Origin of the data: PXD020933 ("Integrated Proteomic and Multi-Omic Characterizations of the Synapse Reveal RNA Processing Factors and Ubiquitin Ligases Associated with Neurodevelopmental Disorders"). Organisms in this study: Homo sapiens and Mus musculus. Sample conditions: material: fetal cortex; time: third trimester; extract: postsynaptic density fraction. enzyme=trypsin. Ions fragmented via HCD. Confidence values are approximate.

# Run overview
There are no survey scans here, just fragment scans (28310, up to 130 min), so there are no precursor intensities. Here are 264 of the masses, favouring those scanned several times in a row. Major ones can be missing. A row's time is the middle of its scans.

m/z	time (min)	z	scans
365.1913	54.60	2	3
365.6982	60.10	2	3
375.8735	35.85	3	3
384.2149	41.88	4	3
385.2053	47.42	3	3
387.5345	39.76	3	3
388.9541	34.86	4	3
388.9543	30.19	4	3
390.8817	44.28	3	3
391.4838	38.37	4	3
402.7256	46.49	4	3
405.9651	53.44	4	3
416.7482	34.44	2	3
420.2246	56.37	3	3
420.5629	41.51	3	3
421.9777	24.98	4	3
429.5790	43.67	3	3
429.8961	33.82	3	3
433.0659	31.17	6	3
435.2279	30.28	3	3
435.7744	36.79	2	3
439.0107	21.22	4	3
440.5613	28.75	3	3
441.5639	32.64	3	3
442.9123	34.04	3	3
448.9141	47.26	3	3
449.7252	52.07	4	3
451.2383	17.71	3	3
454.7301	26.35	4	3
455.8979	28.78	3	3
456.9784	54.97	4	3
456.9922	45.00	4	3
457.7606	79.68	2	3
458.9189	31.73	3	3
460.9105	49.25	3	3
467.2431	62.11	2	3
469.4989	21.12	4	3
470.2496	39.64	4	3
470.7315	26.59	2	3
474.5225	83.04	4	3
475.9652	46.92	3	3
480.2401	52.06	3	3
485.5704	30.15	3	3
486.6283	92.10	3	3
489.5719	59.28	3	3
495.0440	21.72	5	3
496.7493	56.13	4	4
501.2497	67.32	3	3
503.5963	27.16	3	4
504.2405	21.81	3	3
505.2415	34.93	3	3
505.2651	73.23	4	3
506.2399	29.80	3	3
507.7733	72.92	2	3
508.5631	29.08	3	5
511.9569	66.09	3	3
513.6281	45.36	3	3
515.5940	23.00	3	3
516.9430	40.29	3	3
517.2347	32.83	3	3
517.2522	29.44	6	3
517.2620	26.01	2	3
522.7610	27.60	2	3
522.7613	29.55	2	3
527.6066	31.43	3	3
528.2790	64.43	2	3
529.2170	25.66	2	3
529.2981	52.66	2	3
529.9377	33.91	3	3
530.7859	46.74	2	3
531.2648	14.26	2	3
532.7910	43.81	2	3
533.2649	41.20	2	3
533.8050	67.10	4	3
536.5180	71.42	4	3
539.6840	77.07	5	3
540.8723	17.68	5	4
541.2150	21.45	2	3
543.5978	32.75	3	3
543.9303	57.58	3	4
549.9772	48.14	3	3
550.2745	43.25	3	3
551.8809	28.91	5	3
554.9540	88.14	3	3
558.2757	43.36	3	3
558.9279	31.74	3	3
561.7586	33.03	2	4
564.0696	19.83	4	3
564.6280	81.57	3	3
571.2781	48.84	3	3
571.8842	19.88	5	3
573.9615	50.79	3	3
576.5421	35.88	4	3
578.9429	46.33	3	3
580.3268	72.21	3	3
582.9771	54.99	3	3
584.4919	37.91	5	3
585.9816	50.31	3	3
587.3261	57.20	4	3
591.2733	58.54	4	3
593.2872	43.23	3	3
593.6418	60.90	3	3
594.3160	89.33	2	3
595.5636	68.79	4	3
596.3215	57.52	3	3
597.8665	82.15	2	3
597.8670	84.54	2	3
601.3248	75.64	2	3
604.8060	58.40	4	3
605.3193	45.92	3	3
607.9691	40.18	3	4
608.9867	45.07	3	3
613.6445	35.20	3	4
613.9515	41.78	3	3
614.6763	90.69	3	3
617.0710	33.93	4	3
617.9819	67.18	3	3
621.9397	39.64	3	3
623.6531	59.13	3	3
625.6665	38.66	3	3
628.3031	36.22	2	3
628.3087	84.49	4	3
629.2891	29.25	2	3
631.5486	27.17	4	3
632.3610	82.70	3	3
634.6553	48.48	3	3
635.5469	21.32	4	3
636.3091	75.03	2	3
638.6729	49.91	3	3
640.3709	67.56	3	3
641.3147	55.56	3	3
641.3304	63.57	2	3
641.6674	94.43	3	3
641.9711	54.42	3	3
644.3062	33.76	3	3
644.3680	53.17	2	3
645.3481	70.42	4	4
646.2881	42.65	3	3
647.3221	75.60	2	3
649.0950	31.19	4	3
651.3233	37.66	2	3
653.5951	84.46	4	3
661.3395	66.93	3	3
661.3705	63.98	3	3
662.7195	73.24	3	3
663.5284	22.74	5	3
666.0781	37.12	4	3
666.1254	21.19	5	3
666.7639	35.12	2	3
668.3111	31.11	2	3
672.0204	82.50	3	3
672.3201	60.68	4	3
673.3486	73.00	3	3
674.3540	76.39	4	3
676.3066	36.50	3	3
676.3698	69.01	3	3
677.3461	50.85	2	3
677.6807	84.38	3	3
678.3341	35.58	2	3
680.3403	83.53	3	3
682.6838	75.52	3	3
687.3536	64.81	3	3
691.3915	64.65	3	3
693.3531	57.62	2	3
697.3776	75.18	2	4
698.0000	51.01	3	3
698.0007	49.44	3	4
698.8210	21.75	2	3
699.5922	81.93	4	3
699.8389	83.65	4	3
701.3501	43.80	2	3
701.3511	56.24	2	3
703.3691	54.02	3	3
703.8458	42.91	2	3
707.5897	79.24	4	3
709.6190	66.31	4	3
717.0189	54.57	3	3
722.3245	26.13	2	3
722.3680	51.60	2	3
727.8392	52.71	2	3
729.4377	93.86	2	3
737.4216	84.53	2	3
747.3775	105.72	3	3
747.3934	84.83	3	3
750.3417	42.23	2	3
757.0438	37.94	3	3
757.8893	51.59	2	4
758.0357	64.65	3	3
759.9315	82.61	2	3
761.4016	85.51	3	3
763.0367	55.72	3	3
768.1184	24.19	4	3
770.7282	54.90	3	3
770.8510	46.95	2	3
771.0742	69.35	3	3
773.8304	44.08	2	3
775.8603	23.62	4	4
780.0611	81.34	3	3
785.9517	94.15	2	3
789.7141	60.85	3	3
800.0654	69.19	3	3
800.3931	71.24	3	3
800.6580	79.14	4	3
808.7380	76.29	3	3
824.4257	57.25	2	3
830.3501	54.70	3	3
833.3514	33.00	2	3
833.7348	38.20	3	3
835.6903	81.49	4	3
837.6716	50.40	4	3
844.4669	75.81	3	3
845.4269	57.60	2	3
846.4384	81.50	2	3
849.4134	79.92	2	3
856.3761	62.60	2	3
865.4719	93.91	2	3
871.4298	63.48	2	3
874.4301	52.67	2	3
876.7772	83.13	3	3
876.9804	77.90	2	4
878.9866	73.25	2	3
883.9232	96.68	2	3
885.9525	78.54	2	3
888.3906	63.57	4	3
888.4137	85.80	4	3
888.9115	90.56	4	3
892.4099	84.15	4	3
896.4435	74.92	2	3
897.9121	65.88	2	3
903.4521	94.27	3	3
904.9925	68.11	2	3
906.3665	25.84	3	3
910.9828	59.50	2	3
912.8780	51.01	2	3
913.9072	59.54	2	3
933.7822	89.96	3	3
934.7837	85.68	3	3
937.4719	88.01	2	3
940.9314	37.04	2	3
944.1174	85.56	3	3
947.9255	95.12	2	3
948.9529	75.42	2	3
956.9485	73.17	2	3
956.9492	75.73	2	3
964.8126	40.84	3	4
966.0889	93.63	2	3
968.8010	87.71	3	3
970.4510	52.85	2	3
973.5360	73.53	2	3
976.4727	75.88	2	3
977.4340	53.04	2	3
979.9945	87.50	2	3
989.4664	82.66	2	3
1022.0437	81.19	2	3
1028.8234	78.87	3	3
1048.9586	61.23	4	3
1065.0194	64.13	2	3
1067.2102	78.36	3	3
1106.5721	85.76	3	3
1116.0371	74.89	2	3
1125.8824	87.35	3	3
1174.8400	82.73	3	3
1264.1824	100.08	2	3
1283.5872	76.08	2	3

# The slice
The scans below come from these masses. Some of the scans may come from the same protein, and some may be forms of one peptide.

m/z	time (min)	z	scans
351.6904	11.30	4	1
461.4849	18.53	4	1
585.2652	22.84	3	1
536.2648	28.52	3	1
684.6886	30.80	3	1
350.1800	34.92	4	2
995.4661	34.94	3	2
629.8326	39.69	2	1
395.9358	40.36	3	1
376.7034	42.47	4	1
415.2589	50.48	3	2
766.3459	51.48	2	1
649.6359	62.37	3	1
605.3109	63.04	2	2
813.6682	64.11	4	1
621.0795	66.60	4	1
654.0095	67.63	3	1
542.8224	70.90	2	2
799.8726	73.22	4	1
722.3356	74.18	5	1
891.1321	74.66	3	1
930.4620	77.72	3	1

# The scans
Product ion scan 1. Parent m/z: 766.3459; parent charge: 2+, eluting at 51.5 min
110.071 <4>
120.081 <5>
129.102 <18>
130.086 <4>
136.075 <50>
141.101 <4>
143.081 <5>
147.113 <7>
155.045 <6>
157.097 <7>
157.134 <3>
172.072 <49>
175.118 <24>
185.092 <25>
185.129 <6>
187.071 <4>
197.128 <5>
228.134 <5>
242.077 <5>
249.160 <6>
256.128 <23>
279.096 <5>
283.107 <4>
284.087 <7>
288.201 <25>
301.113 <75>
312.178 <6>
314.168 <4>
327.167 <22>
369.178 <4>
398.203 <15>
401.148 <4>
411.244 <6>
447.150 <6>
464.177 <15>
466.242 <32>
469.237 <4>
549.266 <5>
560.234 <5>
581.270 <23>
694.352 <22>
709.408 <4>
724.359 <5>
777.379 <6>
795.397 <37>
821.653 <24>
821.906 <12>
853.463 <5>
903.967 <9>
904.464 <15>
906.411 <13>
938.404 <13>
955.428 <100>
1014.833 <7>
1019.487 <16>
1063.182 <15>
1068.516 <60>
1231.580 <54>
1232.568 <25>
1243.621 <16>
Fragment annotation:
- 136.075: Y immonium
- 155.045: b(2)-NH3
- 172.072: b(2)
- 175.118: y(1)
- 187.071: int(GE)
- 279.096: int(DY)
- 283.107: b(3)-H2O
- 284.087: b(3)-NH3
- 301.113: b(3)
- 398.203: y(6)(2+)
- 447.150: b(4)-NH3
- 464.177: b(4)
- 466.242: y(3)
- 560.234: b(5)-NH3
- 581.270: y(4)
- 694.352: y(5)
- 777.379: y(6)-H2O
- 795.397: y(6)
- 938.404: y(7)-NH3
- 955.428: y(7)
- 1068.516: y(8)
- 1231.580: y(9)
ID: NGEYLC(cam)TLDYQR (high)

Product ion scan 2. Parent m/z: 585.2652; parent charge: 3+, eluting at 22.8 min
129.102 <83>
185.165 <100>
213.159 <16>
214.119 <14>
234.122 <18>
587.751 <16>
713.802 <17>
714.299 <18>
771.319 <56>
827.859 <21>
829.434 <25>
Fragment annotation:
- 185.165: a(2)
- 213.159: b(2)
- 713.802: y(11)(2+)
- 714.299: y(11)(2+) M+1
- 771.319: y(12)(2+)
- 827.859: y(13)(2+)
ID: VLDANNC(cam)DYEQKER (low)

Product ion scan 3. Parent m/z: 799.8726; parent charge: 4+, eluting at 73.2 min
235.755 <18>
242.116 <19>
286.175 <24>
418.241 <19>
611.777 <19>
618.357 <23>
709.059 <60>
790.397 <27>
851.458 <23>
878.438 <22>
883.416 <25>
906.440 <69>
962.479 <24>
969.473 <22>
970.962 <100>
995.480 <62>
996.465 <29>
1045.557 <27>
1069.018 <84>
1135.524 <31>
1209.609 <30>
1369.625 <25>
Fragment annotation:
- 418.241: y(4)
- 618.357: y(6)
- 906.440: y(17)(2+)
- 970.962: y(18)(2+)
- 995.480: y(9)
- 1069.018: y(20)(2+)
- 1209.609: y(11)
ID: QKFC(cam)GMFC(cam)PVEGSSENKTIDFDSLSVGR as its M+1 isotope (fairly high)

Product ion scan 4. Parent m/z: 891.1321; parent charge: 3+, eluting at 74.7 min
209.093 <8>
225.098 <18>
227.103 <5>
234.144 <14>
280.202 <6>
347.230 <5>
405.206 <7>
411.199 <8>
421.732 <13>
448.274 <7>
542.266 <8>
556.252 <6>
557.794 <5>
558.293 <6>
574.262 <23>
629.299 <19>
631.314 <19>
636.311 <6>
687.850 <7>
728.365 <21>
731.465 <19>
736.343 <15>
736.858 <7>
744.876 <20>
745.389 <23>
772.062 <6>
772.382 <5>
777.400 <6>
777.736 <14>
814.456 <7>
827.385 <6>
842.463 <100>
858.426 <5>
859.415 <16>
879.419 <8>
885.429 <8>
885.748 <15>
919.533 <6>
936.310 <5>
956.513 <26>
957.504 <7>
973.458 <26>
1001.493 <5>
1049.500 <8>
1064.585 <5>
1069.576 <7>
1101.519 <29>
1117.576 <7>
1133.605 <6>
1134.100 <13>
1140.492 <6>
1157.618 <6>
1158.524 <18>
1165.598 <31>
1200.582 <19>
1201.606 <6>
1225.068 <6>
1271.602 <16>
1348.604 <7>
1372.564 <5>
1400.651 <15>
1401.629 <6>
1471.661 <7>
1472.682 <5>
Fragment annotation:
- 556.252: b(6)-H2O
- 574.262: b(6)
- 636.311: b(13)(2+)
- 736.343: b(15)(2+)
- 956.513: y(18)(2+)
- 1101.519: b(11)
- 1140.492: b(12)-H2O
- 1158.524: b(12)
- 1271.602: b(13)
- 1400.651: b(14)
- 1471.661: b(15)
ID: C(cam)AALASGQREGGLEAGSRAAELQVLR as its M+1 isotope (medium)

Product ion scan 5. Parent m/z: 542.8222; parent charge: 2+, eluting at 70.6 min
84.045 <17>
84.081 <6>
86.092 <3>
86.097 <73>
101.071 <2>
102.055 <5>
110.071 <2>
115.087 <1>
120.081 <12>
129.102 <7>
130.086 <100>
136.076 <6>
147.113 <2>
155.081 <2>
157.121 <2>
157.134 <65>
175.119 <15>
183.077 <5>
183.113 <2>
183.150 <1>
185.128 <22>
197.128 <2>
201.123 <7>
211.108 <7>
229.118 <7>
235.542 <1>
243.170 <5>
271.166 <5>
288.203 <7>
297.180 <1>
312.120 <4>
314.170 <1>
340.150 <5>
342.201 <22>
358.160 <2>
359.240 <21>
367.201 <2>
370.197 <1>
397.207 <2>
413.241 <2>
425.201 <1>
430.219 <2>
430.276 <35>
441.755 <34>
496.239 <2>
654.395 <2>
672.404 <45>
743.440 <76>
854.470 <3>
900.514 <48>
Fragment annotation:
- 84.045: E-H2O immonium
- 86.097: L/I immonium
- 102.055: E immonium
- 157.134: a(2)
- 175.119: y(1)
- 183.113: int(VT-H2O)
- 185.128: b(2)
- 201.123: int(VT)
- 211.108: int(VE-H2O)
- 229.118: int(VE)
- 288.203: y(2)
- 342.201: int(LVE)
- 413.241: b(4)
- 441.755: y(8)-H2O(2+)
- 654.395: y(6)-H2O
- 672.404: y(6)
- 900.514: y(8)
ID: ALVEVTPSLR (fairly high)

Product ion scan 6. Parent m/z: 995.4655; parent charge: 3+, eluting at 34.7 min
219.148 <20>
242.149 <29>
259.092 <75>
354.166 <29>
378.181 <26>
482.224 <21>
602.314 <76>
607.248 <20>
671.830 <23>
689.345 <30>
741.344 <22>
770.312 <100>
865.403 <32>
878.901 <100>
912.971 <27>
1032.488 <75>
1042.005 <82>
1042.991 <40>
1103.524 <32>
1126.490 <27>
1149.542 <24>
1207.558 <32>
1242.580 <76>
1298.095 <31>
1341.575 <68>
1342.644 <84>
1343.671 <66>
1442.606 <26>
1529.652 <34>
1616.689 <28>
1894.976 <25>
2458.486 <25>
Fragment annotation: none
ID: not identified

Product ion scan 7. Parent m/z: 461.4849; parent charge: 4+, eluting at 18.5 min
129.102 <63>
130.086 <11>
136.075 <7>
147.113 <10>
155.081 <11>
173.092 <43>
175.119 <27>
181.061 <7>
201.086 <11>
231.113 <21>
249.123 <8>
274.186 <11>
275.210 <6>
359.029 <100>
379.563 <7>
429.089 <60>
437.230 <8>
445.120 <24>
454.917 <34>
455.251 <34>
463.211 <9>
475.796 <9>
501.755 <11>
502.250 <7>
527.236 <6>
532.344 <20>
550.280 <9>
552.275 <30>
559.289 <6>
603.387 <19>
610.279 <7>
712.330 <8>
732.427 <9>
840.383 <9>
Fragment annotation:
- 129.102: y(1)-H2O
- 130.086: y(1)-NH3
- 147.113: y(1)
- 173.092: a(2)
- 201.086: b(2)
- 275.210: y(2)
- 532.344: y(5)
- 603.387: y(6)
- 732.427: y(7)
- 840.383: b(16)-NH3(2+)
ID: AEAERPEEQAEASGLKK (fairly high)

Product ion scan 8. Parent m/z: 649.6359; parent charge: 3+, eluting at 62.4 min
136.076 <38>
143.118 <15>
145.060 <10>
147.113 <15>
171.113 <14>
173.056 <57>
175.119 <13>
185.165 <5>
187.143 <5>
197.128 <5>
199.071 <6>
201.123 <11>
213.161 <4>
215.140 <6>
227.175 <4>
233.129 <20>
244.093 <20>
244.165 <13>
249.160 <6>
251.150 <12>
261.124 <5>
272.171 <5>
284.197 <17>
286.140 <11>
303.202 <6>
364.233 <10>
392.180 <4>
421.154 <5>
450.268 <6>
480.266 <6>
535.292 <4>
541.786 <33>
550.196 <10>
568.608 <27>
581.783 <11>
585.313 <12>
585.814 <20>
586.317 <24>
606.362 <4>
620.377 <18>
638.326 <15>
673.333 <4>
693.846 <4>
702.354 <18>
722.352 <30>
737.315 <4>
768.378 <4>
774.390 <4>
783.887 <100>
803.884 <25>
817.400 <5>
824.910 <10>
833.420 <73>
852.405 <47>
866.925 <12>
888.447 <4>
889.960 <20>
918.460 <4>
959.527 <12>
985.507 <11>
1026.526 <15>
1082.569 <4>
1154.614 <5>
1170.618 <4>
Fragment annotation:
- 136.076: Y immonium
- 145.060: a(2)
- 147.113: y(1)
- 173.056: b(2)
- 244.093: b(3)
- 303.202: y(3)
- 421.154: int(PYC(cam))
- 450.268: y(4)
- 550.196: int(PYC(cam)E)
- 568.608: y(14)(3+)
- 620.377: y(6)
- 722.352: y(12)(2+)
- 803.884: y(13)(2+)
- 852.405: y(14)(2+)
- 1026.526: y(9)
- 1154.614: y(10)
ID: DGAPYC(cam)EKDYQGLFGVK (high)

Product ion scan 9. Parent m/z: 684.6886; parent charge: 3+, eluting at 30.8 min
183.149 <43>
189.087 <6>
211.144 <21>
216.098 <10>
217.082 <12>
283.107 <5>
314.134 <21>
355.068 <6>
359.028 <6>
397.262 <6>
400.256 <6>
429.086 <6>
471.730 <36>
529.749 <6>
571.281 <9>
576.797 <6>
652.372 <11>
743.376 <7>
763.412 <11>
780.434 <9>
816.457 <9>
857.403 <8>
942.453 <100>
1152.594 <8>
Fragment annotation:
- 397.262: y(3)
- 529.749: b(10)(2+)
- 652.372: y(6)
- 743.376: b(7)
- 763.412: y(7)-NH3
- 780.434: y(7)
- 857.403: b(8)
ID: SRPSSDLNNSTLQSPAHLK (fairly high)

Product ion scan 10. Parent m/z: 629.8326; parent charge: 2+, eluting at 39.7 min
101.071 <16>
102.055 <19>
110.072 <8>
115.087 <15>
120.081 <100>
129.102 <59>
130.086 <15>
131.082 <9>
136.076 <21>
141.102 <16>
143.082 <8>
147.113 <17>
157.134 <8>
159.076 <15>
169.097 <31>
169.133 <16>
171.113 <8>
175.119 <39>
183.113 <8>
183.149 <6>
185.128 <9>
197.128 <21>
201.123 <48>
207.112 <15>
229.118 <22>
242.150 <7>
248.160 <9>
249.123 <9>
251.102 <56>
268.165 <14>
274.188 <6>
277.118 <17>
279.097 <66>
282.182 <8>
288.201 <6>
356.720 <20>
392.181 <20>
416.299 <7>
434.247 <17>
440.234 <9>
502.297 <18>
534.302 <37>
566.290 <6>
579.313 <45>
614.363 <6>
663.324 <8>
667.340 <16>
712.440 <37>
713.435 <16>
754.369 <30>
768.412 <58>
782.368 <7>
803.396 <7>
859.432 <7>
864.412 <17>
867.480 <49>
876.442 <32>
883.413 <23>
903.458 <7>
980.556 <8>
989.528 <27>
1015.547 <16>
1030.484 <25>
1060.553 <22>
Fragment annotation:
- 101.071: Q immonium
- 110.072: H immonium
- 136.076: Y immonium
- 175.119: y(1)
- 251.102: a(2)
- 279.097: b(2)
- 392.181: b(3)
- 434.247: y(7)(2+)
- 440.234: y(3)
- 768.412: y(6)
- 867.480: y(7)
- 980.556: y(8)
ID: DYLVSLQHQR (high)

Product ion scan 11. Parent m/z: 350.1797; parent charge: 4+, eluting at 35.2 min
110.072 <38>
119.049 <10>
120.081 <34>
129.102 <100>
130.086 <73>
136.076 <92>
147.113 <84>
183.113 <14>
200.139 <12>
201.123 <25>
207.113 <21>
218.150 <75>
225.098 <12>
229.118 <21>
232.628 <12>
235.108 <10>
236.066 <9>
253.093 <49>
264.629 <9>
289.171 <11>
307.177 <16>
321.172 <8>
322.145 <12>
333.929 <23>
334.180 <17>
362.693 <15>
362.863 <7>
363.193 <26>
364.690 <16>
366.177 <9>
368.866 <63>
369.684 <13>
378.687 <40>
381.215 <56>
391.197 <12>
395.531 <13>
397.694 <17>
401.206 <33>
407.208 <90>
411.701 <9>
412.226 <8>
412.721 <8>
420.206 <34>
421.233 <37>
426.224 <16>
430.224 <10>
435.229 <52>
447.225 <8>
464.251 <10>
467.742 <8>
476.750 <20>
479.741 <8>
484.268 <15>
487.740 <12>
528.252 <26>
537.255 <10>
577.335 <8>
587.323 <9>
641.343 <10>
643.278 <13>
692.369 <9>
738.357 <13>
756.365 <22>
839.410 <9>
Fragment annotation:
- 110.072: H immonium
- 120.081: F immonium
- 129.102: y(1)-H2O
- 130.086: y(1)-NH3
- 136.076: Y immonium
- 147.113: y(1)
- 200.139: y(2)-H2O
- 201.123: a(2)
- 207.113: int(YA-CO)
- 218.150: y(2)
- 225.098: int(DH-CO)
- 229.118: b(2)
- 232.628: y(4)-CH4SO(2+)
- 235.108: int(YA)
- 253.093: int(DH)
- 264.629: y(4)(2+)
- 321.172: b(5)(2+)
- 333.929: precursor-CH4SO(4+)
- 334.180: precursor-CH4SO(4+) M+1
- 366.177: b(3)
- 369.684: b(6)-H2O(2+)
- 378.687: b(6)(2+)
- 381.215: y(3)
- 391.197: int(KFD)
- 426.224: b(7)-H2O(2+)
- 435.229: b(7)(2+)
- 464.251: y(4)-CH4SO
- 528.252: y(4)
- 577.335: y(5)-CH4SO
- 641.343: b(5)
- 738.357: b(6)-H2O
- 756.365: b(6)
ID: LDHKFDLM(ox)YAK as its M+1 isotope (fairly high)

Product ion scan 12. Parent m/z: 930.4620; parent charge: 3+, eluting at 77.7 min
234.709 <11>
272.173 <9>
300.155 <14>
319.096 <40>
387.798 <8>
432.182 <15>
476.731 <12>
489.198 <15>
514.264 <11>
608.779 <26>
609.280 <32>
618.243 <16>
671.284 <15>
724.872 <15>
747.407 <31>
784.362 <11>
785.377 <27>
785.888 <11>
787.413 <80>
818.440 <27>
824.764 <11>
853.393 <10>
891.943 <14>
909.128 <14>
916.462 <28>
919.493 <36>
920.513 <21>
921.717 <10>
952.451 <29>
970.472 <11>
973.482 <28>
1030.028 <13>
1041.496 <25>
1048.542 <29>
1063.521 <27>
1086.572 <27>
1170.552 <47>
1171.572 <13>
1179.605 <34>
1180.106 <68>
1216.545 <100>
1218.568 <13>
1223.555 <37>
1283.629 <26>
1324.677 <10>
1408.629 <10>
Fragment annotation:
- 300.155: int(ELG)
- 319.096: b(2)
- 432.182: b(3)
- 489.198: b(4)
- 618.243: b(5)
- 747.407: y(7)
- 818.440: y(8)
- 891.943: y(16)(2+)
- 909.128: precursor-CH4SO(3+)
- 919.493: y(9)
- 973.482: y(17)(2+)
- 1030.028: y(18)(2+)
- 1048.542: y(10)
- 1086.572: y(19)(2+)
- 1179.605: y(21)(2+)
- 1180.106: y(21)(2+) M+1
- 1324.677: y(12)
ID: (ac)-M(ox)ELGELLYNKSEYIETASGNKVSR (high)

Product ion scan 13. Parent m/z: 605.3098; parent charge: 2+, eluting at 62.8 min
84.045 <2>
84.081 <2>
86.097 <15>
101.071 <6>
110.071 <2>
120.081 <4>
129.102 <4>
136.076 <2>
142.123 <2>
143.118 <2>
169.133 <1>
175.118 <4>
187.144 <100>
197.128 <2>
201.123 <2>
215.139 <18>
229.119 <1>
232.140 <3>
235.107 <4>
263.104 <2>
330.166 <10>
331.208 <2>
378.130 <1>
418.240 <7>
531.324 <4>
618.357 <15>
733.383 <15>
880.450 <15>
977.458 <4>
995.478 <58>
Fragment annotation:
- 86.097: L/I immonium
- 120.081: F immonium
- 175.118: y(1)
- 187.144: a(2)
- 197.128: b(2)-H2O
- 201.123: int(SL)
- 215.139: b(2)
- 229.119: int(ID)
- 232.140: y(2)
- 235.107: int(DF-CO)
- 263.104: int(DF)
- 330.166: b(3)
- 331.208: y(3)
- 378.130: int(DFD)
- 418.240: y(4)
- 531.324: y(5)
- 618.357: y(6)
- 733.383: y(7)
- 880.450: y(8)
- 977.458: y(9)-H2O
- 995.478: y(9)
ID: TIDFDSLSVGR (high)

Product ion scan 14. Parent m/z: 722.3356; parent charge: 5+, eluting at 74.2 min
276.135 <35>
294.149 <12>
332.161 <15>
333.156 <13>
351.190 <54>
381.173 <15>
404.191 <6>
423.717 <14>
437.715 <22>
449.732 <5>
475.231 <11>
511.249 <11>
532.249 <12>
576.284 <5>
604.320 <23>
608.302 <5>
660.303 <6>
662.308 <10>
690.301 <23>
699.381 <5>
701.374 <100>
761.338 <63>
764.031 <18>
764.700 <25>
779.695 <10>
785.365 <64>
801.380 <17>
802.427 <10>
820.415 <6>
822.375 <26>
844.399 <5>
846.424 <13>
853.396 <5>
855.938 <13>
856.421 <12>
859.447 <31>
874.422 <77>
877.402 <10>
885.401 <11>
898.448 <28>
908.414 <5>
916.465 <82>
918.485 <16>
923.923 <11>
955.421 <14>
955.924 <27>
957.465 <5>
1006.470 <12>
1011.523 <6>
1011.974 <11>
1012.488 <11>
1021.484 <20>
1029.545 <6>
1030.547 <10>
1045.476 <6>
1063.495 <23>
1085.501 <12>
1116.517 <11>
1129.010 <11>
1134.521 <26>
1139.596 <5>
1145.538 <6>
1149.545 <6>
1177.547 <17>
Fragment annotation:
- 332.161: int(SIM)
- 381.173: b(6)(2+)
- 437.715: b(7)(2+)
- 511.249: b(8)(2+)
- 662.308: a(5)
- 690.301: b(5)
- 761.338: b(6)
- 846.424: a(7)
- 853.396: b(14)-H2O(2+)
- 874.422: b(7)
- 877.402: y(15)(2+)
- 1021.484: b(8)
- 1149.545: b(9)
ID: FRC(cam)PEALFQPC(cam)FLGMESC(cam)GIHETTFNSIMK (low)
Apparently also in the isolation window: FGQAATMEGIGAIGGTPPAFNR [z=3] - b(3) 333.156, b(4) 404.191, b(5) 475.231, y(5) 604.320, y(6) 701.374, y(9) 916.465, b(10) 1006.470, y(10) 1029.545, b(12) 1134.521

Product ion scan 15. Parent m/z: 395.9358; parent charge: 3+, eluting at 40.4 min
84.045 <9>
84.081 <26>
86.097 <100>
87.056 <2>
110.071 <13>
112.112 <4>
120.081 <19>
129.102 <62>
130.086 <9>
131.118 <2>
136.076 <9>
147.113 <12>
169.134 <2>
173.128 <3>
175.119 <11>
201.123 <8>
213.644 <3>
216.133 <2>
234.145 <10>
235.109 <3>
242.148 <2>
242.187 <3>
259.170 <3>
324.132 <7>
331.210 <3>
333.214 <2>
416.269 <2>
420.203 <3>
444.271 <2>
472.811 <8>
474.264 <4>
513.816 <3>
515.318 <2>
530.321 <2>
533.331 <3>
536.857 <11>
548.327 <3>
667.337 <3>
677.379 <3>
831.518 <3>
Fragment annotation:
- 84.081: K-NH3 immonium
- 86.097: L/I immonium
- 129.102: y(1)-H2O
- 130.086: y(1)-NH3
- 147.113: y(1)
- 169.134: b(3)-H2O(2+)
- 173.128: int(SL-CO)
- 201.123: int(SL)
- 216.133: y(2)-H2O
- 234.145: y(2)
- 242.187: b(2)
- 333.214: y(3)
- 416.269: y(8)(2+)
- 472.811: y(9)(2+)
- 515.318: y(5)-H2O
- 533.331: y(5)
- 536.857: y(10)(2+)
ID: IKLGLKSLVSK (medium); or IKLGIKSLVSK (very low)

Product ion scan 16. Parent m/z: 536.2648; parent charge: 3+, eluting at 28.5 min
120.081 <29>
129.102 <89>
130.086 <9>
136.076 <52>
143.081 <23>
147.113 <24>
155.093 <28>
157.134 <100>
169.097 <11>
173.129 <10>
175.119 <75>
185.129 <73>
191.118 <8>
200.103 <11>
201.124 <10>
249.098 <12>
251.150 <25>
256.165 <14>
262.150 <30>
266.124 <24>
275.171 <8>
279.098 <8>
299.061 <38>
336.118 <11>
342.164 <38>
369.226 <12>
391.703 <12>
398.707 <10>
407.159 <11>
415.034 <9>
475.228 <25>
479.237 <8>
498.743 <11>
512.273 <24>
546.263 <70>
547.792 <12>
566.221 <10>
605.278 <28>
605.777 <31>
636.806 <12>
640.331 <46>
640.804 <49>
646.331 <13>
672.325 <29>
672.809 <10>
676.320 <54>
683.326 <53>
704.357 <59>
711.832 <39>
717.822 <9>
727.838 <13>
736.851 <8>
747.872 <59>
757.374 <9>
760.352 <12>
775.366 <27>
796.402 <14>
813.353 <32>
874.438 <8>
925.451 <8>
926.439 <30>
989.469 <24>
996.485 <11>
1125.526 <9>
Fragment annotation:
- 136.076: Y immonium
- 157.134: a(2)
- 175.119: y(1)
- 185.129: b(2)
- 200.103: int(AAG)
- 256.165: b(3)
- 336.118: int(GYD)
- 407.159: int(AGYD)
- 605.278: y(10)(2+)
- 605.777: y(10)(2+) M+1
- 640.804: y(11)(2+)
- 646.331: y(5)
- 676.320: y(12)(2+)
- 711.832: y(13)(2+)
- 775.366: y(6)
- 874.438: y(7)
- 989.469: y(8)
ID: ALAAAGYDVEKNNS(fo)R (fairly high)

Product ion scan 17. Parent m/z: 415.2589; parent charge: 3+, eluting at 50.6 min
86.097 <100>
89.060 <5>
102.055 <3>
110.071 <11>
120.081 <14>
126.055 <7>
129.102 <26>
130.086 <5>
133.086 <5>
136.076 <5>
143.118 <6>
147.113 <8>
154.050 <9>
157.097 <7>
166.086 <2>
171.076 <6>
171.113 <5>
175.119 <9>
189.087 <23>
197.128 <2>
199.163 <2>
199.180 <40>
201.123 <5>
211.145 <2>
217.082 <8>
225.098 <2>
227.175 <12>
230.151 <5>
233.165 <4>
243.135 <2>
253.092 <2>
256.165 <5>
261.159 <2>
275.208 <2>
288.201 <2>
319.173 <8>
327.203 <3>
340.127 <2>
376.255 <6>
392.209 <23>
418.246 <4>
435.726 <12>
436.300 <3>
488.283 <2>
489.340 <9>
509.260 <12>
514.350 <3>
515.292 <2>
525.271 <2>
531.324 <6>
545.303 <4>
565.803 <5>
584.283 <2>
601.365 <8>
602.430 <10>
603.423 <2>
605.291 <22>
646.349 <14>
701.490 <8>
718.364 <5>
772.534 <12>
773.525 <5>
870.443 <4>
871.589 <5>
Fragment annotation:
- 86.097: L/I immonium
- 102.055: E immonium
- 129.102: y(1)-H2O
- 130.086: y(1)-NH3
- 147.113: y(1)
- 189.087: a(2)
- 217.082: b(2)
- 256.165: int(GVV)
- 275.208: y(2)
- 327.203: int(GVVA)
- 376.255: y(3)
- 436.300: y(8)(2+)
- 489.340: y(4)
- 514.350: y(10)(2+)
- 525.271: b(6)-H2O
- 602.430: y(5)
- 701.490: y(6)
- 772.534: y(7)
- 871.589: y(8)
ID: SEGVVAVLLTKK (high)

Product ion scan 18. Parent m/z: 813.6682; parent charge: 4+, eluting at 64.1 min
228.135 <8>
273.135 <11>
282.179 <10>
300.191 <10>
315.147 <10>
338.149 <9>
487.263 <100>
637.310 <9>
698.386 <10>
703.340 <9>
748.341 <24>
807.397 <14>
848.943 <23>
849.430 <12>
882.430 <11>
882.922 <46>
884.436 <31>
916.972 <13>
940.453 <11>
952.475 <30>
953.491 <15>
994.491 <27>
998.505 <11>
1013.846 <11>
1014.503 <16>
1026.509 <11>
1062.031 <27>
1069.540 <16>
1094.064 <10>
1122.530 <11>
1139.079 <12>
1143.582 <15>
Fragment annotation:
- 282.179: b(3)-H2O
- 300.191: b(3)
- 487.263: y(4)
- 703.340: y(6)
- 884.436: y(17)(2+)
- 940.453: y(18)-NH3(2+)
- 953.491: y(8)
- 998.505: y(19)(2+)
- 1013.846: y(29)(3+)
- 1026.509: b(30)(3+)
- 1139.079: y(22)(2+)
- 1143.582: b(11)
ID: VLSVC(cam)SSNKPAIVEAGGM(ox)QALGLHLTDPSQR (fairly high)

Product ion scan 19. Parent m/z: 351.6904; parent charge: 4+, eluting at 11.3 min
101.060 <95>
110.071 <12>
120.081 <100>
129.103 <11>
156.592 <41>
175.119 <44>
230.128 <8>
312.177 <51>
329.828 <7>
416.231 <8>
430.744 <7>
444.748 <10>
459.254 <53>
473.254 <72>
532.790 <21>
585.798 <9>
Fragment annotation:
- 110.071: H immonium
- 120.081: F immonium
- 156.592: y(2)(2+)
- 175.119: y(1)
- 230.128: y(3)(2+)
- 312.177: y(2)
- 459.254: y(3)
- 473.254: b(7)(2+)
ID: KFKHFQEFHR (fairly high)

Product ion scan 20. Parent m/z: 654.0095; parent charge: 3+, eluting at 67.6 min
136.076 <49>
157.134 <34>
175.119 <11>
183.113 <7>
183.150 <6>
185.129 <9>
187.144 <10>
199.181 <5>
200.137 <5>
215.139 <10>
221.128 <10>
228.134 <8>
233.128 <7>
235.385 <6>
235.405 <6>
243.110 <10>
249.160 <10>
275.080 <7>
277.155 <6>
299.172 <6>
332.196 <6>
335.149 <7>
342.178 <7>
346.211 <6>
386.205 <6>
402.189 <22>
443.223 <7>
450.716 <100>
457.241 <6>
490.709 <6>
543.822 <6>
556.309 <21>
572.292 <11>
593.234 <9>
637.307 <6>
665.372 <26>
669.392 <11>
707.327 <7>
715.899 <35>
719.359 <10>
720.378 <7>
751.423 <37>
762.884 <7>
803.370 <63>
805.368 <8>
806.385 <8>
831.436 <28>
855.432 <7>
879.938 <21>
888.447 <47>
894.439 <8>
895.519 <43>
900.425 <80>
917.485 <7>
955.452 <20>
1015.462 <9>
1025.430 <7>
Fragment annotation:
- 157.134: a(2)
- 175.119: y(1)
- 185.129: b(2)
- 299.172: b(3)
- 543.822: y(9)(2+)
- 665.372: y(12)(2+)
- 715.899: y(13)(2+)
- 751.423: y(14)(2+)
- 831.436: y(15)(2+)
- 879.938: y(16)-NH3(2+)
- 888.447: y(16)(2+)
- 955.452: b(10)-H2O
ID: AINC(cam)ATSGVVGLVNC(cam)LRR (fairly high)

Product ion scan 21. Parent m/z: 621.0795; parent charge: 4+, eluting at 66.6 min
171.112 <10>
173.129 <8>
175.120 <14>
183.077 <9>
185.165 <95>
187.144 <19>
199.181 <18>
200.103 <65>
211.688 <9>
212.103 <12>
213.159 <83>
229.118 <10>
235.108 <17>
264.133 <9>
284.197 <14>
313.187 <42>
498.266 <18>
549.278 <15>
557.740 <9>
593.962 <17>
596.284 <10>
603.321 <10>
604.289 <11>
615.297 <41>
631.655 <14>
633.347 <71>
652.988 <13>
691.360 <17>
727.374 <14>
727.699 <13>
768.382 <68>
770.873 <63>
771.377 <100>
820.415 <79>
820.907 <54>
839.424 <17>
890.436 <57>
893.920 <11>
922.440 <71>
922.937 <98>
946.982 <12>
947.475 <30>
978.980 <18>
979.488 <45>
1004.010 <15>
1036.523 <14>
Fragment annotation:
- 171.112: int(LG)
- 175.120: y(1)
- 185.165: a(2)
- 200.103: int(AQ)
- 212.103: int(PN)
- 213.159: b(2)
- 284.197: b(3)
- 313.187: int(LAQ)
- 549.278: y(4)
- 596.284: y(14)(3+)
- 615.297: y(15)(3+)
- 633.347: y(10)(2+)
- 652.988: y(16)(3+)
- 768.382: y(6)-NH3
- 770.873: y(12)(2+)
- 771.377: y(12)(2+) M+1
- 820.415: y(13)(2+)
- 890.436: y(15)-CH4SO(2+)
- 893.920: y(14)(2+)
- 922.440: y(15)(2+)
- 922.937: y(15)(2+) M+1
- 946.982: y(16)-CH4SO(2+)
- 978.980: y(16)(2+)
ID: VLAQLLGM(ox)VC(cam)DVRPQVHPNYR (high)

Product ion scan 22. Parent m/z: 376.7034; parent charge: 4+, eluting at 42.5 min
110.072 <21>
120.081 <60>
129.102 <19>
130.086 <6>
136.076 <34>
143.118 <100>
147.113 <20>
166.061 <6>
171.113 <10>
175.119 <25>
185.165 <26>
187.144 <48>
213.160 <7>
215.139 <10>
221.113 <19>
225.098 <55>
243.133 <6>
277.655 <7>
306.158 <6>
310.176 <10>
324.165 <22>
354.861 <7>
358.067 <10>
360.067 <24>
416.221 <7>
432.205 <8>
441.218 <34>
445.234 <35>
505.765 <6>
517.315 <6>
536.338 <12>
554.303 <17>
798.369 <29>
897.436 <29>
Fragment annotation:
- 110.072: H immonium
- 143.118: a(2)
- 171.113: b(2)
- 175.119: y(1)
- 185.165: int(VI-CO)
- 213.160: int(VI)
- 215.139: int(EI-CO)
- 221.113: y(3)(2+)
- 225.098: int(SH)
- 243.133: int(EI)
- 277.655: y(4)(2+)
- 324.165: int(SHV)
- 416.221: y(10)(3+)
- 441.218: y(3)
- 445.234: y(11)(3+)
- 505.765: y(8)(2+)
- 554.303: y(4)
- 798.369: y(6)
- 897.436: y(7)
ID: GISHVIVDEIHER (high)

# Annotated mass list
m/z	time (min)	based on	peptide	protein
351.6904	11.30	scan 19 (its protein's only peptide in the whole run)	KFKHFQEFHR	PLD1 (rests on one peptide)
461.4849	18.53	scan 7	AEAERPEEQAEASGLKK	AKAP12
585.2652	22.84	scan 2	VLDANNC(cam)DYEQKER (uncertain)	MARK1, if the peptide is right
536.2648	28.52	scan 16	ALAAAGYDVEKNNS(fo)R	H1-4 (or a close relative)
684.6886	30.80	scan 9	SRPSSDLNNSTLQSPAHLK	MARK1
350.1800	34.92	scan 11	LDHKFDLM(ox)YAK as its M+1 isotope	TUBA1A (or a close relative)
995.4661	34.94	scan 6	no label	-
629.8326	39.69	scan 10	DYLVSLQHQR	TNIK
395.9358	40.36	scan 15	IKLGLKSLVSK (I or L uncertain)	H1-4 (or a close relative)
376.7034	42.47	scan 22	GISHVIVDEIHER	DHX9
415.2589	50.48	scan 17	SEGVVAVLLTKK	FASN
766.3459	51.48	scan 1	NGEYLC(cam)TLDYQR	ABLIM1
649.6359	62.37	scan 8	DGAPYC(cam)EKDYQGLFGVK	ABLIM1
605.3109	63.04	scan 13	TIDFDSLSVGR	Dpysl2
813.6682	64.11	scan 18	VLSVC(cam)SSNKPAIVEAGGM(ox)QALGLHLTDPSQR	CTNNB1
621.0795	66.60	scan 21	VLAQLLGM(ox)VC(cam)DVRPQVHPNYR	ATP6V1G2
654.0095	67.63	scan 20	AINC(cam)ATSGVVGLVNC(cam)LRR	FASN
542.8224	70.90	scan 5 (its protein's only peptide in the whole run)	ALVEVTPSLR	Plcxd1 (rests on one peptide)
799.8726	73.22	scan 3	QKFC(cam)GMFC(cam)PVEGSSENKTIDFDSLSVGR as its M+1 isotope	Dpysl2
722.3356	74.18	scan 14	FRC(cam)PEALFQPC(cam)FLGMESC(cam)GIHETTFNSIMK (uncertain)	POTEE (or a close relative), if the peptide is right
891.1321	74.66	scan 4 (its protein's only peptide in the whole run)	C(cam)AALASGQREGGLEAGSRAAELQVLR as its M+1 isotope (uncertain)	Slc25a51, if the peptide is right (rests on one peptide)
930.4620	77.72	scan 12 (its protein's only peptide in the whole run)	(ac)-M(ox)ELGELLYNKSEYIETASGNKVSR	DCTN5 (rests on one peptide)

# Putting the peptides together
- Scans 1 and 8: 2 peptides of Actin-binding LIM protein 1 (ABLIM1, O14639). These scans cover residues 141-152 and 268-284 of its 778 residues.
- Scans 3 and 13: 2 peptides of Dihydropyrimidinase-related protein 2 (Dpysl2, A0AAQ4VMY7, Mus musculus). These scans cover residues 32-59 of its 673 residues.
- Scans 15 and 16: 2 peptides of Histone H1.4 (H1-4, P10412). These scans cover residues 65-90 of its 219 residues. Each could also come from a close relative.
- Scans 17 and 20: 2 peptides of Fatty acid synthase (FASN, P49327). These scans cover residues 225-236 and 1445-1462 of its 2511 residues.